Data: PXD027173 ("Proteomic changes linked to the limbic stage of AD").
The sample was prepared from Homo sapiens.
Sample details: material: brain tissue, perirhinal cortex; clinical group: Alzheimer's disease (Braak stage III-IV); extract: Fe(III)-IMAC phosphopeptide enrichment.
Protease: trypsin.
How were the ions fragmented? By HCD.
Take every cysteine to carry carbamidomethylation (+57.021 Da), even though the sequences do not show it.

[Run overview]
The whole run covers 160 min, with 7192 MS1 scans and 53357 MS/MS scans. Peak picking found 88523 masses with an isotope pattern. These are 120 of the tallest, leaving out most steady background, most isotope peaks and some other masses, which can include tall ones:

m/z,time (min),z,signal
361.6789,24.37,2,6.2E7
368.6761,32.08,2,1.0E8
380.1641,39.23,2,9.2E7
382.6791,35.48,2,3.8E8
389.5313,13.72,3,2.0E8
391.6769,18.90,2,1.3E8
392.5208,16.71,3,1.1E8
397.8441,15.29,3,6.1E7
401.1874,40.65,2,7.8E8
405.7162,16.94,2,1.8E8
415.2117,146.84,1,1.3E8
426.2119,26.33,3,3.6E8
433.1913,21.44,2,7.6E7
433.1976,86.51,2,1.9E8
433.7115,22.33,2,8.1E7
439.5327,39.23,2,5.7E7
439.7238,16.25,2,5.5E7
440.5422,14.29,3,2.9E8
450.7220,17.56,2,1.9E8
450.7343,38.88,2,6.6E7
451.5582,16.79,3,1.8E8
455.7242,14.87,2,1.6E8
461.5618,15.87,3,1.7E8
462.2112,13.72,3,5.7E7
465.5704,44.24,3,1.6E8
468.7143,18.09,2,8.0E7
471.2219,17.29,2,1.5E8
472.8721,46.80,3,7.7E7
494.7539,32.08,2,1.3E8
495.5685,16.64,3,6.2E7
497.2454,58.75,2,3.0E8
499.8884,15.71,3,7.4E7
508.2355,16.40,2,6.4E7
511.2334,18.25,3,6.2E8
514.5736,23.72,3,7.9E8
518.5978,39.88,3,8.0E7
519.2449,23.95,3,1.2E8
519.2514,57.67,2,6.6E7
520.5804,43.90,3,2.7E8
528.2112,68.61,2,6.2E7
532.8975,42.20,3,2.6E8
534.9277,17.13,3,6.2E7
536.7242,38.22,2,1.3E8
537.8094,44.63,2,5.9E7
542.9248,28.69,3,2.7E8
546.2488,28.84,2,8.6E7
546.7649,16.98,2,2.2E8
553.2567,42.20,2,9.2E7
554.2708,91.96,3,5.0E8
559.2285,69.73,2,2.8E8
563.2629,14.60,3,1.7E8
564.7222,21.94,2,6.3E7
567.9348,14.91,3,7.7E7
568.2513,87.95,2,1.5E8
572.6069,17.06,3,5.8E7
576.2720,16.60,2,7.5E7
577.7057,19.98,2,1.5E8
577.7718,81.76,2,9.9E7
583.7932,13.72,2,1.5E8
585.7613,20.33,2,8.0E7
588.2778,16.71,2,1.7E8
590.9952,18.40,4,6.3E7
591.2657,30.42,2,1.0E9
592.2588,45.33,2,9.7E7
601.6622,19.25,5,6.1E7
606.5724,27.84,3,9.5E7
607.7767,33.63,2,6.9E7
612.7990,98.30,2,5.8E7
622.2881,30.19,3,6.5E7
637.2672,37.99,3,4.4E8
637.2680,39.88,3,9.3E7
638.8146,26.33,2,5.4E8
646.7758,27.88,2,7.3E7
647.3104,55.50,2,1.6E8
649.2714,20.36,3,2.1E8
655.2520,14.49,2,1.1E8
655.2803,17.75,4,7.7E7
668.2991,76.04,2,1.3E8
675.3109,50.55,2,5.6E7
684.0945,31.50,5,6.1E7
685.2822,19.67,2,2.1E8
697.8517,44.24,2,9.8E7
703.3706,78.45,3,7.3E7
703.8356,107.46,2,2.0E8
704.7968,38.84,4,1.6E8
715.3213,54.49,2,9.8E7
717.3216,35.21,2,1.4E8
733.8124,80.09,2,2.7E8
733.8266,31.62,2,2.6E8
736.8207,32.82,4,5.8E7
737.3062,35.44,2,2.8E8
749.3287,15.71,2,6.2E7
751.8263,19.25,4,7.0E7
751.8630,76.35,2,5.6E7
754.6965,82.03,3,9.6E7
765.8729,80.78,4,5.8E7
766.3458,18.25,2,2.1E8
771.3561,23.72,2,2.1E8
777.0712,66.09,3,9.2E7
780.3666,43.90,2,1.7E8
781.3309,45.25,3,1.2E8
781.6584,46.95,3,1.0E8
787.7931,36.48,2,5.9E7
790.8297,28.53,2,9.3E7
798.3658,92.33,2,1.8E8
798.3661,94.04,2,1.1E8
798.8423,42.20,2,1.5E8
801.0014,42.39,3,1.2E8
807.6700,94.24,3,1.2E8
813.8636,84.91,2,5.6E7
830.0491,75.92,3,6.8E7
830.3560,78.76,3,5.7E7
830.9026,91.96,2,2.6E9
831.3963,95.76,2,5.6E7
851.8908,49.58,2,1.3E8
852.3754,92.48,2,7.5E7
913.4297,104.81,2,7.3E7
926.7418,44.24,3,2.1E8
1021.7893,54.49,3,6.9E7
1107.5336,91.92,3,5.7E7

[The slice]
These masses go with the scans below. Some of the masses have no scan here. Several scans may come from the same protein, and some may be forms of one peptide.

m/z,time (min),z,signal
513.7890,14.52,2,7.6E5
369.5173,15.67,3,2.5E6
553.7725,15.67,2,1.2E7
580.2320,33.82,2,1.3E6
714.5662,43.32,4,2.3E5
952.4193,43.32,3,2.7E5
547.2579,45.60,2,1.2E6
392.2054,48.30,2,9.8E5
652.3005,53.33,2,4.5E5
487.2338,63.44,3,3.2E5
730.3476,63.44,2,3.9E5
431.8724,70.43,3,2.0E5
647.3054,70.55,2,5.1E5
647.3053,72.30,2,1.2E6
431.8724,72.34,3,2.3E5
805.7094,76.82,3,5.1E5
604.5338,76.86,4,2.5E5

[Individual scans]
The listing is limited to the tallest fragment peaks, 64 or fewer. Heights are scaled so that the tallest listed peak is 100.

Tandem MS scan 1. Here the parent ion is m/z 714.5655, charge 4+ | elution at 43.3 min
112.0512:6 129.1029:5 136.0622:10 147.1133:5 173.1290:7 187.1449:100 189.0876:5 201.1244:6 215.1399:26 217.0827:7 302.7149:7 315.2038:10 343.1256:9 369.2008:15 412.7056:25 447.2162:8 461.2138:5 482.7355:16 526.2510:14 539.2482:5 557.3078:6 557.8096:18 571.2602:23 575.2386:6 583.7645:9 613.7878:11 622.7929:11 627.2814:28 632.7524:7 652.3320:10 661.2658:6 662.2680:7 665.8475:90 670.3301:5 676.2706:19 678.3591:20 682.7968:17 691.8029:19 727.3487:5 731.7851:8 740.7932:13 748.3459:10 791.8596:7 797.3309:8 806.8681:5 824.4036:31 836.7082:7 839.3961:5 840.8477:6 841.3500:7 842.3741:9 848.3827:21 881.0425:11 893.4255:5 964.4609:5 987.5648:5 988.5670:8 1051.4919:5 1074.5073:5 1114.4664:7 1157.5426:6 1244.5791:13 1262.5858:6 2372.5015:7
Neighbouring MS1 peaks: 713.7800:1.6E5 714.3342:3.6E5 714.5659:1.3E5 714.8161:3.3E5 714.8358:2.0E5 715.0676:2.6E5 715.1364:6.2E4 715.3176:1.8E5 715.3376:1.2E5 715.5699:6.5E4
Potential peptides: {"TITSAHTSSTSTSLESDSAS(+79.97)PGVSDHGR": 0.99}
Source protein: Brefeldin A-inhibited guanine nucleotide-exchange protein 3 (ARFGEF3, Q5TH69)
Peak assignments:
a2	187.1449
y8	824.4036
y13-98^2+	627.2814
b2	215.1399
y8^2+	412.7056
y5	571.2602
y14-98^2+	691.8029
y13^2+	676.2706
y10-98^2+	482.7355
y3	369.2008
y11-98^2+	526.2510
b13-18	1244.5791
y14^2+	740.7932
y26^3+	881.0425
b13-18^2+	622.7929
y15-98^2+	748.3459
y12-98^2+	583.7645
y15^2+	797.3309
y14-18^2+	731.7851
y9-98^2+	447.2162
y16-98^2+	791.8596
y22-17^2+	1114.4664
internal ES	217.0827
y16^2+ 13C	841.3500
internal SL-28	173.1290
y12^2+	632.7524
y11^2+	575.2386
internal SL	201.1244
y16^2+	840.8477
b13	1262.5858
b12-18	1157.5426
y10-98	964.4609
y6	670.3301
y11-98	1051.4919
y9-98	893.4255
b11	1074.5073
internal TS	189.0876
y7	727.3487

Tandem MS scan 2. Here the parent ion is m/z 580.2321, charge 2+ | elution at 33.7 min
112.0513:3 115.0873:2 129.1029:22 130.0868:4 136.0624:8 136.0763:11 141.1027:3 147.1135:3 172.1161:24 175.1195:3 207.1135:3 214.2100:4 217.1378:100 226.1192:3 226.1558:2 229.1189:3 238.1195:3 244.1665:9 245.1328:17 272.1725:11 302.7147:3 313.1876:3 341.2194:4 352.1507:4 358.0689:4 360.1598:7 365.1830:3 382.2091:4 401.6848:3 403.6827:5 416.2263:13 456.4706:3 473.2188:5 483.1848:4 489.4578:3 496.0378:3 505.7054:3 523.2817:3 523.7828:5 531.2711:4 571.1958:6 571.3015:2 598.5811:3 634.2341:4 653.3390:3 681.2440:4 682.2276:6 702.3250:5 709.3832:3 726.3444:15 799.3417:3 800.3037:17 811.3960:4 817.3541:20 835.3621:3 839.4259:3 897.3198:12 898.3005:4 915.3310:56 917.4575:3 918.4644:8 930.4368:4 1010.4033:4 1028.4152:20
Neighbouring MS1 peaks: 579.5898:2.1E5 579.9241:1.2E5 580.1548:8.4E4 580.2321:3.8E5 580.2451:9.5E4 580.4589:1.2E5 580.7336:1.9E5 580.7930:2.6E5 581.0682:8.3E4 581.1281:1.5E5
Potential peptides: {"MLDTQCS(+79.97)PK": 0.99}
Source protein: Brefeldin A-inhibited guanine nucleotide-exchange protein 3 (ARFGEF3, Q5TH69)
Peak assignments:
a2	217.1378
y7	915.3310
y1-18	129.1029
y8	1028.4152
y7-98	817.3541
y6	800.3037
b2	245.1328
y7-18	897.3198
y2	244.1665
b3	360.1598
y4	571.1958
y5-17	682.2276
y6-98	702.3250
y4-98	473.2188
y8-98	930.4368
y1-17	130.0868
y5-18	681.2440
y8-18	1010.4033
y3-98	313.1876
internal LD	229.1189
y8-18^2+	505.7054
y1	147.1135
y2-18	226.1558

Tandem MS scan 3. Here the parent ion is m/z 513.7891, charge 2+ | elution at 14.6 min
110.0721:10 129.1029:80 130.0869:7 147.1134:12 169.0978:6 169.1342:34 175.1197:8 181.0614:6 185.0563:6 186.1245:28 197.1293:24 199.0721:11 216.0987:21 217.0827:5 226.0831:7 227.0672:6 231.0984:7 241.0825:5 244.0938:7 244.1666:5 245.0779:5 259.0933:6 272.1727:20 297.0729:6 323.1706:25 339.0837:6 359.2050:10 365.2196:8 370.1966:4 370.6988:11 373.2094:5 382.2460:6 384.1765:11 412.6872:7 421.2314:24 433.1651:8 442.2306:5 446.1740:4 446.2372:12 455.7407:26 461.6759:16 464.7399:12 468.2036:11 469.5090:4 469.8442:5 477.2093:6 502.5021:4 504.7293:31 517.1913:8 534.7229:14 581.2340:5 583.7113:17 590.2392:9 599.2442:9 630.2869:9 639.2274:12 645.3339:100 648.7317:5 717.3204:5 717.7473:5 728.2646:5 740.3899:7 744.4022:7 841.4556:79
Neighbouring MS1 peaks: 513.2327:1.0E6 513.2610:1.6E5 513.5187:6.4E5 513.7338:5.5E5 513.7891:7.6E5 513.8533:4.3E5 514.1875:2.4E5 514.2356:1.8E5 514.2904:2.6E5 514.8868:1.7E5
Potential peptides: {"GKPVPTQGSR": 0.90}
Source protein: 2',3'-cyclic-nucleotide 3'-phosphodiesterase (CNP, P09543)
Peak assignments:
y6	645.3339
y8	841.4556
b2	186.1245
y6^2+	323.1706
y8^2+	421.2314
b4-17	365.2196
y1	175.1197
y7	744.4022
b4	382.2460
b2-17	169.0978

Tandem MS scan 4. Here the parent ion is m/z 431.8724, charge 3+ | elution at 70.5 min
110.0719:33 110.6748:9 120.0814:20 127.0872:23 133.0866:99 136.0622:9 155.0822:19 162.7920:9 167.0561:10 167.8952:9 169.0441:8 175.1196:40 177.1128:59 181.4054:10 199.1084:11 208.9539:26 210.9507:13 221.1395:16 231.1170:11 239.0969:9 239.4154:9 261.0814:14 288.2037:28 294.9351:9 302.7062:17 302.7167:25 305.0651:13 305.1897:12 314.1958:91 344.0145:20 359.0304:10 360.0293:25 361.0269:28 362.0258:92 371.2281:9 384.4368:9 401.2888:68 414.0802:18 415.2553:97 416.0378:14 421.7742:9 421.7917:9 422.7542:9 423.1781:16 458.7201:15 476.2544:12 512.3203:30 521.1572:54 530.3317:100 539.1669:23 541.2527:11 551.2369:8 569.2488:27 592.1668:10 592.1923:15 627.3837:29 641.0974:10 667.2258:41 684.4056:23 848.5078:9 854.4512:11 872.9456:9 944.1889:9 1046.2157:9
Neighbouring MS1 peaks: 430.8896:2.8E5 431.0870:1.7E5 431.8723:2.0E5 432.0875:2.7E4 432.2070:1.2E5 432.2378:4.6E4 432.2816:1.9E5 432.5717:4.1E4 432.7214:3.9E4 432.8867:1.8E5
Potential peptides: {"HS(+79.97)FSAGPELLR": 0.99}
Source protein: Brefeldin A-inhibited guanine nucleotide-exchange protein 3 (ARFGEF3, Q5TH69)
Peak assignments:
y4	530.3317
y5^2+	314.1958
y3	401.2888
b4-18	521.1572
b6	667.2258
y1	175.1196
immonium H	110.0719
y4-18	512.3203
y5	627.3837
y2	288.2037
b6-98	569.2488
b4	539.1669
internal GP-28	127.0872
y6	684.4056
immonium F	120.0814
internal GP	155.0822
b5-18	592.1923
b4-18^2+	261.0814
b2	305.0651
y5-18^2+	305.1897

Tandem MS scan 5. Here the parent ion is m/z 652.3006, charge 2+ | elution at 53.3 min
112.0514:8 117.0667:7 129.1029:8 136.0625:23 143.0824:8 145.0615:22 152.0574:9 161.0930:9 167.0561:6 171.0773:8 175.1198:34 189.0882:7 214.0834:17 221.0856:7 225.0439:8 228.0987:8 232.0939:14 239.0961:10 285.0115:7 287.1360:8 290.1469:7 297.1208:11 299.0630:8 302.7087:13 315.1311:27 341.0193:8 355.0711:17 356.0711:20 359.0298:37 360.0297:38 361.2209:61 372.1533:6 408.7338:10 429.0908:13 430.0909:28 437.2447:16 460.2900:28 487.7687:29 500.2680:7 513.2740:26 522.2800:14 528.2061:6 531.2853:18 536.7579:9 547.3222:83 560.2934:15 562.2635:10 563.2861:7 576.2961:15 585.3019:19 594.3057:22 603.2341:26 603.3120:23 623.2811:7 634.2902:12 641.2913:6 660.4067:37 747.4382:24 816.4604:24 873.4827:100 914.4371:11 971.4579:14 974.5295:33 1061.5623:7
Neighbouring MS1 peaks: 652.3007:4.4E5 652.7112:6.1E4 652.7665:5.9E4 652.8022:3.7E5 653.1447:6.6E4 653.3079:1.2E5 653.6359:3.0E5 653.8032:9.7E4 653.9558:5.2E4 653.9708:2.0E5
Potential peptides: {"SGSTGS(+79.97)SLSVSVR": 0.98}
Source protein: Brefeldin A-inhibited guanine nucleotide-exchange protein 3 (ARFGEF3, Q5TH69)
Peak assignments:
y9-98	873.4827
y5	547.3222
y3	361.2209
y6	660.4067
y1	175.1198
y10-98	974.5295
y10-98^2+	487.7687
y4	460.2900
b4-18	315.1311
y8-98	816.4604
y7	747.4382
precursor-98^2+	603.3120
b2	145.0615
y11-98^2+	531.2853
b3-18	214.0834
y9-98^2+	437.2447
b3	232.0939
y9	971.4579
y8	914.4371
y8-98^2+	408.7338
y10^2+	536.7579
internal ST-28	161.0930
internal ST-18	171.0773
internal ST	189.0882
a2	117.0667
y11-98	1061.5623
b5-18	372.1533

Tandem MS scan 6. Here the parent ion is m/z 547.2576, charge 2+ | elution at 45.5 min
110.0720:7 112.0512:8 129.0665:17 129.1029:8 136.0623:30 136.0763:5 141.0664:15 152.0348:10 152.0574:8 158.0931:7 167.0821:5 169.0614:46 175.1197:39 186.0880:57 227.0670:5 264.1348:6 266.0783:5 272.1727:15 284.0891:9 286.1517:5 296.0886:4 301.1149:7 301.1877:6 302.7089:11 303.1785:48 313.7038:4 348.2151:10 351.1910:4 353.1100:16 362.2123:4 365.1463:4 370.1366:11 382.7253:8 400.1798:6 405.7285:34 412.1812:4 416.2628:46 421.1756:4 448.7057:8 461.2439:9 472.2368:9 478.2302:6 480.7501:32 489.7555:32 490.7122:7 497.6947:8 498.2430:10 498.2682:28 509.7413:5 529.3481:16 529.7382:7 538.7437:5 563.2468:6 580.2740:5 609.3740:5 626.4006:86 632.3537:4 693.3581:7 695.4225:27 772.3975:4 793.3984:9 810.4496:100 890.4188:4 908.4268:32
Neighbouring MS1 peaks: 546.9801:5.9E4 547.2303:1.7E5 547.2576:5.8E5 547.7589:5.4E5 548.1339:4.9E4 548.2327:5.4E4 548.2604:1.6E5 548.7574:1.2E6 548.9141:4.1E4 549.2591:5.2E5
Potential peptides: {"GQDS(+79.97)PLLQR": 0.99}
Source protein: Brefeldin A-inhibited guanine nucleotide-exchange protein 3 (ARFGEF3, Q5TH69)
Peak assignments:
y7-98	810.4496
y5	626.4006
b2	186.0880
y2	303.1785
b2-17	169.0614
y3	416.2628
y1	175.1197
y7-98^2+	405.7285
y7	908.4268
precursor-98^2+	498.2682
y6-98	695.4225
y4	529.3481
b4-98	370.1366
y6-98^2+	348.2151
b3-17	284.0891
y6	793.3984
b3	301.1149
b7-98	693.3581
a2	158.0931
b6-98	580.2740
y5-17	609.3740
y8-18^2+	509.7413
precursor-17^2+	538.7437
y2-17	286.1517
y5^2+	313.7038
y7-18	890.4188

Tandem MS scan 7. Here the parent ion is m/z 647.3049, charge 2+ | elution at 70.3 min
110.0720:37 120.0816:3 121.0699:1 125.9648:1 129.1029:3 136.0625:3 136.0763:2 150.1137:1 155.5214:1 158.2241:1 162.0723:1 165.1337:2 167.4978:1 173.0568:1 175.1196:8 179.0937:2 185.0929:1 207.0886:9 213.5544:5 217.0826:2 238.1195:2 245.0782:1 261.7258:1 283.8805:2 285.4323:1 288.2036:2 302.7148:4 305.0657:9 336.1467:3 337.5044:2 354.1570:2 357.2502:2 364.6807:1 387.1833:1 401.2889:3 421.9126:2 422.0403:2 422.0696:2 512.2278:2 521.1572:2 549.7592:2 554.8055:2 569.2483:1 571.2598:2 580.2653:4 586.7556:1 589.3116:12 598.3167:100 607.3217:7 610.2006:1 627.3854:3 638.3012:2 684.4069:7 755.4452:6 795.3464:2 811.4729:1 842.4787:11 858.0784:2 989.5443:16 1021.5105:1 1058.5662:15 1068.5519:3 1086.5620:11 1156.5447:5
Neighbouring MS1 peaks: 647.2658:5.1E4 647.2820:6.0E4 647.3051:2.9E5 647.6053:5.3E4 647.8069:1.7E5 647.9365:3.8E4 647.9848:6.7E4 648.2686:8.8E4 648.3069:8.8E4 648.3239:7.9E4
Same neutral mass as scan 4, at another charge and at about the same time. Shared peaks include scan 4's b2, y1, y2, y3, y5 and y6.
Potential peptides: {"HS(+79.97)FSAGPELLR": 0.99}
Source protein: Brefeldin A-inhibited guanine nucleotide-exchange protein 3 (ARFGEF3, Q5TH69)
Peak assignments:
precursor-98^2+	598.3167
immonium H	110.0720
y9	989.5443
y10-98	1058.5662
y8	842.4787
b2	305.0657
b2-98	207.0886
y1	175.1196
y6	684.4069
y7	755.4452
y10	1156.5447
y5	627.3854
immonium F	120.0816
y3	401.2889
b4-18	521.1572
y2	288.2036
b8-98	795.3464
precursor-18^2+	638.3012
b3-98	354.1570
b5-98	512.2278
b5	610.2006
b10-98	1021.5105
b6-98	569.2483

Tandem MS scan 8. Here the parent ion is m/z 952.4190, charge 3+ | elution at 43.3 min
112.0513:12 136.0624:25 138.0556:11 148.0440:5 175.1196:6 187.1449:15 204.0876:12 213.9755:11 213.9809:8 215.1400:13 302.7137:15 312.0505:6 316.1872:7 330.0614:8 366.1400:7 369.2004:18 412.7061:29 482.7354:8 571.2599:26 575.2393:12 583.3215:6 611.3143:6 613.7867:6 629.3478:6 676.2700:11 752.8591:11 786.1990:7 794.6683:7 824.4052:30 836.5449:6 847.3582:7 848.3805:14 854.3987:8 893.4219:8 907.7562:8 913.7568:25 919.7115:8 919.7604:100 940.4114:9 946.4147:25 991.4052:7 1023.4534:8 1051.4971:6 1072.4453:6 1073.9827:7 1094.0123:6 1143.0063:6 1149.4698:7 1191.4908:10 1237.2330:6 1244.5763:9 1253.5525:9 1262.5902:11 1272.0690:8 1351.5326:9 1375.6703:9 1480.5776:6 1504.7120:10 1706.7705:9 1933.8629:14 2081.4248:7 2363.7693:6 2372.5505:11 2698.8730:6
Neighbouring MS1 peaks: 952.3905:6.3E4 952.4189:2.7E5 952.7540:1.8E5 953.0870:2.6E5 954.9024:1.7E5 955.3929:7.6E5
The same neutral mass as scan 1, at another charge and at about the same time. Shared peaks include scan 1's b2, b13, y3, y5, y8, y8^2+, y11^2+ and y13^2+.
Potential peptides: {"TITSAHTSSTSTSLESDSAS(+79.97)PGVSDHGR": 0.99}
Source protein: Brefeldin A-inhibited guanine nucleotide-exchange protein 3 (ARFGEF3, Q5TH69)
Peak assignments:
precursor-98^3+	919.7604
y8	824.4052
y8^2+	412.7061
y5	571.2599
precursor-18^3+	946.4147
y3	369.2004
a2	187.1449
b20-98	1933.8629
b2	215.1400
y11^2+	575.2393
y13^2+	676.2700
b15^2+	752.8591
b13	1262.5902
y23^2+	1191.4908
b15	1504.7120
b13-18	1244.5763
y13-98	1253.5525
y13	1351.5326
b17	1706.7705
b14	1375.6703
y9-98	893.4219
y26-98^2+	1272.0690
y10-98^2+	482.7354
y21-98^2+	1023.4534
y11	1149.4698
y25^3+	847.3582
y22-98^2+	1073.9827
y9	991.4052
b3	316.1872
b23-98^2+	1094.0123
y21^2+	1072.4453
y1	175.1196
y11-98	1051.4971
a6	583.3215
y14	1480.5776
b6	611.3143
b23^2+	1143.0063

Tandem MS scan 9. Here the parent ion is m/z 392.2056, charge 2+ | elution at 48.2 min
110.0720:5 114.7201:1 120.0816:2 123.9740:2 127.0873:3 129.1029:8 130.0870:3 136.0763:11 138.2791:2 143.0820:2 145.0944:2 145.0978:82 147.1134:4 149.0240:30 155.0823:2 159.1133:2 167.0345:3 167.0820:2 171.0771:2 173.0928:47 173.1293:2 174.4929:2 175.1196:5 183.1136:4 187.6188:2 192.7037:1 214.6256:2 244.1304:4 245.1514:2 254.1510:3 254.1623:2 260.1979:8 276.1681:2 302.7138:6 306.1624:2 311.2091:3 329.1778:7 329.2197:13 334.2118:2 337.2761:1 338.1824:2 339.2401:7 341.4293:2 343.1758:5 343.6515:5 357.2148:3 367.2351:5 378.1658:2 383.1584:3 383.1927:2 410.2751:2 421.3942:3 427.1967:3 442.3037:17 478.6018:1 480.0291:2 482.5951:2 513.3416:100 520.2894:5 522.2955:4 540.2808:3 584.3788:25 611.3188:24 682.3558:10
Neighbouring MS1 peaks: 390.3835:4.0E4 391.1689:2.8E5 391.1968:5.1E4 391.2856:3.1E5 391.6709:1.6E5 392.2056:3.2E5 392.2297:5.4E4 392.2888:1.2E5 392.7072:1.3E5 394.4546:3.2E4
Potential peptides: {"TAALS(+79.97)LK": 0.99}
Source protein: Brefeldin A-inhibited guanine nucleotide-exchange protein 3 (ARFGEF3, Q5TH69)
Peak assignments:
y5-98	513.3416
a2	145.0978
b2	173.0928
y6-98	584.3788
y5	611.3188
y4-98	442.3037
y3-98	329.2197
y6	682.3558
y1-18	129.1029
y2	260.1979
y1	147.1134
b3	244.1304
y3	427.1967
y1-17	130.0870
y4	540.2808
b4	357.2148
internal AA	143.0820
b2-18	155.0823
y5^2+	306.1624

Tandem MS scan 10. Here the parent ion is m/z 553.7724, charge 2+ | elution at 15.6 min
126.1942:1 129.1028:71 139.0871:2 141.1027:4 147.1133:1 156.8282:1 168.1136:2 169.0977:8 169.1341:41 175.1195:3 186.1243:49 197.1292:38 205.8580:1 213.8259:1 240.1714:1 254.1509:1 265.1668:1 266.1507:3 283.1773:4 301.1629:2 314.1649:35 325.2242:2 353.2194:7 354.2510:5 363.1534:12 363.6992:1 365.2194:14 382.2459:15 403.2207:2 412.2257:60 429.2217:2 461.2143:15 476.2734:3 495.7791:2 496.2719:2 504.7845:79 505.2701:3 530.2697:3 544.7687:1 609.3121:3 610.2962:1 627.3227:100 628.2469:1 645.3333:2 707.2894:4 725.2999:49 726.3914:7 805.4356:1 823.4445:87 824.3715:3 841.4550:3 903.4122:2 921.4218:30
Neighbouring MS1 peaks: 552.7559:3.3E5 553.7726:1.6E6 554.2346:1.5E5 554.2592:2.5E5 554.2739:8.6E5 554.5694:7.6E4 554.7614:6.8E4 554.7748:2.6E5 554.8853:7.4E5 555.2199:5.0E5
Relative to scan 3, this peptide measures about 79.97 Da heavier. Recurring here: scan 3's b2, b4 and y1. Moved by the same mass, divided by the ion's charge: that scan's y6 to 725.2999, y6^2+ to 363.1534, y7 to 824.3715, y8 to 921.4218, y8^2+ to 461.2143.
Potential peptides: {"GKPVPTQGS(+79.97)R": 0.95}
Source protein: 2',3'-cyclic-nucleotide 3'-phosphodiesterase (CNP, P09543)
Peak assignments:
y6-98	627.3227
y8-98	823.4445
precursor-98^2+	504.7845
y8-98^2+	412.2257
b2	186.1243
y6	725.2999
internal PV-28	169.1341
internal PV	197.1292
y6-98^2+	314.1649
y8	921.4218
b4	382.2459
y8^2+	461.2143
b4-17	365.2194
y6^2+	363.1534
b2-17	169.0977
y7-98	726.3914
a4	354.2510
y6-18	707.2894
b3	283.1773
y1	175.1195
y5-98	530.2697
y7	824.3715
y9-98^2+	476.2734
b3-17	266.1507
internal KPV	325.2242
y4-98	429.2217
y3-98	301.1629
y8-18	903.4122
b2-18	168.1136
y7-98^2+	363.6992
y5	628.2469
precursor-18^2+	544.7687
b3-18	265.1668

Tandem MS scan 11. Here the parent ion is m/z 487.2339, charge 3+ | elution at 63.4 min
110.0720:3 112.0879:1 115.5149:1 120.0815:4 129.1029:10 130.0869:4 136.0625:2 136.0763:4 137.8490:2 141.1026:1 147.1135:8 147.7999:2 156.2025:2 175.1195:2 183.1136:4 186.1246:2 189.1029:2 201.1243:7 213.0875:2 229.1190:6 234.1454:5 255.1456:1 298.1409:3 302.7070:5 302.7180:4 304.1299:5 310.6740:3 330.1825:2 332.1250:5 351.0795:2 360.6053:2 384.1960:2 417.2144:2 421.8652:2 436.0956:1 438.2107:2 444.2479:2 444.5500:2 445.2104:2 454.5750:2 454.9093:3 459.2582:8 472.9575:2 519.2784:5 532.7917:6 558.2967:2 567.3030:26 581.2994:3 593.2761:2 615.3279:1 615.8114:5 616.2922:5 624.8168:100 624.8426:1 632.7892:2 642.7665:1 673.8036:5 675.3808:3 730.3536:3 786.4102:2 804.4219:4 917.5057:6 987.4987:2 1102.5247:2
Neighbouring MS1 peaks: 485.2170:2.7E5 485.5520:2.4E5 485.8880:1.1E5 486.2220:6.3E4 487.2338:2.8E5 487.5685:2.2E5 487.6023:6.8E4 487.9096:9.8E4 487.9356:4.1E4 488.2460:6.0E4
Potential peptides: {"LDS(+79.97)FLERPSTSK": 0.99}
Source protein: Kinesin-like protein KIF3C (KIF3C, O14782)
Peak assignments:
y11-98^2+	624.8168
y10-98^2+	567.3030
y1-18	129.1029
y1	147.1135
y8^2+	459.2582
a2	201.1243
y8	917.5057
y9^2+	532.7917
b2	229.1190
y2	234.1454
y10^2+	616.2922
y5	519.2784
y11^2+	673.8036
y7	804.4219
immonium F	120.0815
y1-17	130.0869
b3-98	298.1409
y6	675.3808
precursor-98^3+ 13C	454.9093
precursor-98^3+	454.5750
b5-98	558.2967
b4-98	445.2104
y7-18	786.4102
immonium R-17	112.0879

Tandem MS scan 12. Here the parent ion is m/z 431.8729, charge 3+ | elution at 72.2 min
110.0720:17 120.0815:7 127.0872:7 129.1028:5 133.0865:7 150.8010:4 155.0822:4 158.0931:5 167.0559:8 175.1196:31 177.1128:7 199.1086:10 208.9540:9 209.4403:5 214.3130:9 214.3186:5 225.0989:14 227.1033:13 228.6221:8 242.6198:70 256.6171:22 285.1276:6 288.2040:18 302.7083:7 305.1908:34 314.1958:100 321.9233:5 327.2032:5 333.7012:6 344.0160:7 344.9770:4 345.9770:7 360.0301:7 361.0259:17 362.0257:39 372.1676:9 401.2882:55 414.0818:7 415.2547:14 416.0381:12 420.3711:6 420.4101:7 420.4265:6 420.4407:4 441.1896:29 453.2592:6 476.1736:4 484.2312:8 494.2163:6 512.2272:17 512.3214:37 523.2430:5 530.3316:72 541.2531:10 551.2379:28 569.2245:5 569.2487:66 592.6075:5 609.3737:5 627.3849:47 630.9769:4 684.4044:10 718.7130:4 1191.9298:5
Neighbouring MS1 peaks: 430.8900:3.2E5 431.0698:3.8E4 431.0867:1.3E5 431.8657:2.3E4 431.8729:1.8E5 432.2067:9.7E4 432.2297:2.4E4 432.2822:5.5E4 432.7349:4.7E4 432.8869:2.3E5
The same precursor as scan 4, but 2 min later. A modification may sit on another residue here, which would move the fragments between the two sites. The peaks in common include that scan's y1, y2, y3, y4, y5, y5^2+ and y6.
Potential peptides: {"HSFS(+79.97)AGPELLR": 0.99}
Source protein: Brefeldin A-inhibited guanine nucleotide-exchange protein 3 (ARFGEF3, Q5TH69)
Peak assignments:
y5^2+	314.1958
y4	530.3316
b6-98	569.2487
y3	401.2882
y5	627.3849
y4-18	512.3214
y5-18^2+	305.1908
y1	175.1196
b4-98	441.1896
b10-18^2+	551.2379
b5-98^2+	256.6171
y2	288.2040
b5-98	512.2272
immonium H	110.0720
b2	225.0989
internal PE	227.1033
internal PE-28	199.1086
y6	684.4044
b3	372.1676
internal GP-28	127.0872
immonium F	120.0815
y6-18^2+	333.7012
b6-98^2+	285.1276
y1-17	158.0931
y5-18	609.3737
internal GP	155.0822

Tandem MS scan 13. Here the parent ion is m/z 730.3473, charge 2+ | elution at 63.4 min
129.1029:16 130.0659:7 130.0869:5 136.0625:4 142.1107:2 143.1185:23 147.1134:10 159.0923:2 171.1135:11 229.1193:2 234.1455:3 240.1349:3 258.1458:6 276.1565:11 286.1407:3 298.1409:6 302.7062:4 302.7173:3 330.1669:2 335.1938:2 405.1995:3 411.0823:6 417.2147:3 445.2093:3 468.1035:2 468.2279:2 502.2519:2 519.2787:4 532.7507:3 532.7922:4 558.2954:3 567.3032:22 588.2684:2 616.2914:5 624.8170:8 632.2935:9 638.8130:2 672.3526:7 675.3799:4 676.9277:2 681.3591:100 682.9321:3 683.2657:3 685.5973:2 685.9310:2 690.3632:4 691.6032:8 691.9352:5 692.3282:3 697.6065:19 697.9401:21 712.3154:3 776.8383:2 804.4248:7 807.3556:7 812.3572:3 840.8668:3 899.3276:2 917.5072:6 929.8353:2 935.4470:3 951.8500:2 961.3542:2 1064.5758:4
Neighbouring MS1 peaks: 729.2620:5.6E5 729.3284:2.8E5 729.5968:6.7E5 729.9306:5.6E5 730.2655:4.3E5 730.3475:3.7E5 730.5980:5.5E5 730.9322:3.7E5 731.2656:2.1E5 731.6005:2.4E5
The same neutral mass as scan 11, in a different charge state and at about the same time. Recurring here: that scan's y1, y2, y5, y6, y7, y8, y9^2+ and y10^2+.
Potential peptides: {"LDS(+79.97)FLERPSTSK": 0.99}
Source protein: Kinesin-like protein KIF3C (KIF3C, O14782)
Peak assignments:
precursor-98^2+	681.3591
y10-98^2+	567.3032
y1-18	129.1029
y1	147.1134
y11-98^2+	624.8170
y7	804.4248
y8	917.5072
b3-98	298.1409
y1-17	130.0869
y10^2+	616.2914
y9^2+	532.7922
y5	519.2787
y6	675.3799
y9	1064.5758
internal PST	286.1407
y2	234.1455
b4-98	445.2093
b5-98	558.2954
y4-17	405.1995
b2	229.1193
y3	335.1938
y5-17	502.2519

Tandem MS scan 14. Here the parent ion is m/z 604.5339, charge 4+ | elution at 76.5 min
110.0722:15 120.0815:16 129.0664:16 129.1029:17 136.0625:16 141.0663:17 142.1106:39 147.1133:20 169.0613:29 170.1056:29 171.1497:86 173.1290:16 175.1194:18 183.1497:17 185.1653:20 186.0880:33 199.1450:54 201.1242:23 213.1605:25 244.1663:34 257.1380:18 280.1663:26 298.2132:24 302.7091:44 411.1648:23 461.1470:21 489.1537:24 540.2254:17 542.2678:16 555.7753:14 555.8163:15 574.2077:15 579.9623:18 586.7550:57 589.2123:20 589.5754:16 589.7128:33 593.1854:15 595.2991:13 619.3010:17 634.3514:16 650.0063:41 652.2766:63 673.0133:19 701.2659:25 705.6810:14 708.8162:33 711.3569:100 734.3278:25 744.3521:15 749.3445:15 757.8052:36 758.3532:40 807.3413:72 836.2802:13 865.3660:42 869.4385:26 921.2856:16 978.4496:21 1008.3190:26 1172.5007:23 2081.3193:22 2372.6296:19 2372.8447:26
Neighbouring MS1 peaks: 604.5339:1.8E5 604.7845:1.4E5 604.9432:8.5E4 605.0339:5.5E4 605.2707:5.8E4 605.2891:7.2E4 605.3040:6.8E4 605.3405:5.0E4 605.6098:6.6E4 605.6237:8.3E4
Potential peptides: {"GQDS(+79.97)PLLQRPQHLMDQGQMR": 0.99}
Source protein: Brefeldin A-inhibited guanine nucleotide-exchange protein 3 (ARFGEF3, Q5TH69)
Peak assignments:
y7	865.3660
y16^3+	650.0063
b2	186.0880
b2-17	169.0613
y14^2+	869.4385
y6	734.3278
y8	978.4496
y14^3+	579.9623
y1	175.1194
y5	619.3010
y13^3+	542.2678
immonium H	110.0722
y17^3+	705.6810

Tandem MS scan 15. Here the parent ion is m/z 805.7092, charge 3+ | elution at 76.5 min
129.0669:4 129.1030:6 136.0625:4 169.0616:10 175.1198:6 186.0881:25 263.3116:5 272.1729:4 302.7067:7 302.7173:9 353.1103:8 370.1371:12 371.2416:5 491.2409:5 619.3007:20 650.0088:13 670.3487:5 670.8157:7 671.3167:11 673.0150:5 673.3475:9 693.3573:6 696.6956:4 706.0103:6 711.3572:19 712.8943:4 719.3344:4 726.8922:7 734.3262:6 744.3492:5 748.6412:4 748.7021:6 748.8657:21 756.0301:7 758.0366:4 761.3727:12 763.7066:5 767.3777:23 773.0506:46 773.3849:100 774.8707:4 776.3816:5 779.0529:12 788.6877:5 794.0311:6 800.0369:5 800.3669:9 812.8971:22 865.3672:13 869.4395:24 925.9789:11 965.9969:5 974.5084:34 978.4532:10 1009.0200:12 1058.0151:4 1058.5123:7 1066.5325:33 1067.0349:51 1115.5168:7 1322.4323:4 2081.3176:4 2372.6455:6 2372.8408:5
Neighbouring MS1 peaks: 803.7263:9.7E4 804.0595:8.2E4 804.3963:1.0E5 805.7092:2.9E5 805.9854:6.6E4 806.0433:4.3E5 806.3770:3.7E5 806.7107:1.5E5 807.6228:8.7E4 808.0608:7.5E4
Same neutral mass as scan 14, at another charge and at about the same time. The peaks in common include scan 14's b2, y1, y5, y6, y7, y8 and y14^2+.
Potential peptides: {"GQDS(+79.97)PLLQRPQHLMDQGQMR": 0.99}
Source protein: Brefeldin A-inhibited guanine nucleotide-exchange protein 3 (ARFGEF3, Q5TH69)
Peak assignments:
precursor-98^3+ 13C	773.3849
y18-98^2+ 13C	1067.0349
precursor-98^3+	773.0506
y16^2+	974.5084
y18-98^2+	1066.5325
b2	186.0881
y14^2+	869.4395
y13^2+	812.8971
y12^2+	748.8657
y5	619.3007
y7	865.3672
y17-98^2+	1009.0200
b4-98	370.1371
y11^2+ 13C	671.3167
y15^2+	925.9789
b2-17	169.0616
y8	978.4532
precursor-17^3+ 13C	800.3669
y11^2+	670.8157
y9	1115.5168
y17^2+ 13C	1058.5123
b13-98^2+	726.8922
y1	175.1198
y6	734.3262
b7-98	693.3573
precursor-17^3+	800.0369
y16-17^2+	965.9969
b12-98^2+	670.3487
y4	491.2409
y17^2+	1058.0151
b12^2+	719.3344

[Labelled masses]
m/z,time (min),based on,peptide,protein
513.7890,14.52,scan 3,GKPVPTQGSR,CNP
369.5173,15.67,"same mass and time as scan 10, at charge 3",GKPVPTQGS(+79.97)R,CNP
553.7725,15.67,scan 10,GKPVPTQGS(+79.97)R,CNP
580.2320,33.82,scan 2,MLDTQCS(+79.97)PK,ARFGEF3
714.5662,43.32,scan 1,TITSAHTSSTSTSLESDSAS(+79.97)PGVSDHGR,ARFGEF3
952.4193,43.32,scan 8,TITSAHTSSTSTSLESDSAS(+79.97)PGVSDHGR,ARFGEF3
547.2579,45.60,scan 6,GQDS(+79.97)PLLQR,ARFGEF3
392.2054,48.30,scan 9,TAALS(+79.97)LK,ARFGEF3
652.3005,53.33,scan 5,SGSTGS(+79.97)SLSVSVR,ARFGEF3
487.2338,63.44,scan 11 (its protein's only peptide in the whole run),LDS(+79.97)FLERPSTSK,KIF3C (rests on one peptide)
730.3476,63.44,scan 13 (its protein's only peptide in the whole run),LDS(+79.97)FLERPSTSK,KIF3C (rests on one peptide)
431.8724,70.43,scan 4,HS(+79.97)FSAGPELLR,ARFGEF3
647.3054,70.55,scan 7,HS(+79.97)FSAGPELLR,ARFGEF3
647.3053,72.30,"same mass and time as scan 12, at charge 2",HSFS(+79.97)AGPELLR,ARFGEF3
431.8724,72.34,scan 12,HSFS(+79.97)AGPELLR,ARFGEF3
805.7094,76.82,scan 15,GQDS(+79.97)PLLQRPQHLMDQGQMR,ARFGEF3
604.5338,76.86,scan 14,GQDS(+79.97)PLLQRPQHLMDQGQMR,ARFGEF3

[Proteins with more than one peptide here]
- Scans 1, 2, 4, 5, 6, 7, 8, 9, 12, 14 and 15: 7 peptides of Brefeldin A-inhibited guanine nucleotide-exchange protein 3 (ARFGEF3, Q5TH69). These scans cover residues 276-303, 655-661, 1670-1678, 2058-2088 and 2095-2107 of its 2177 residues.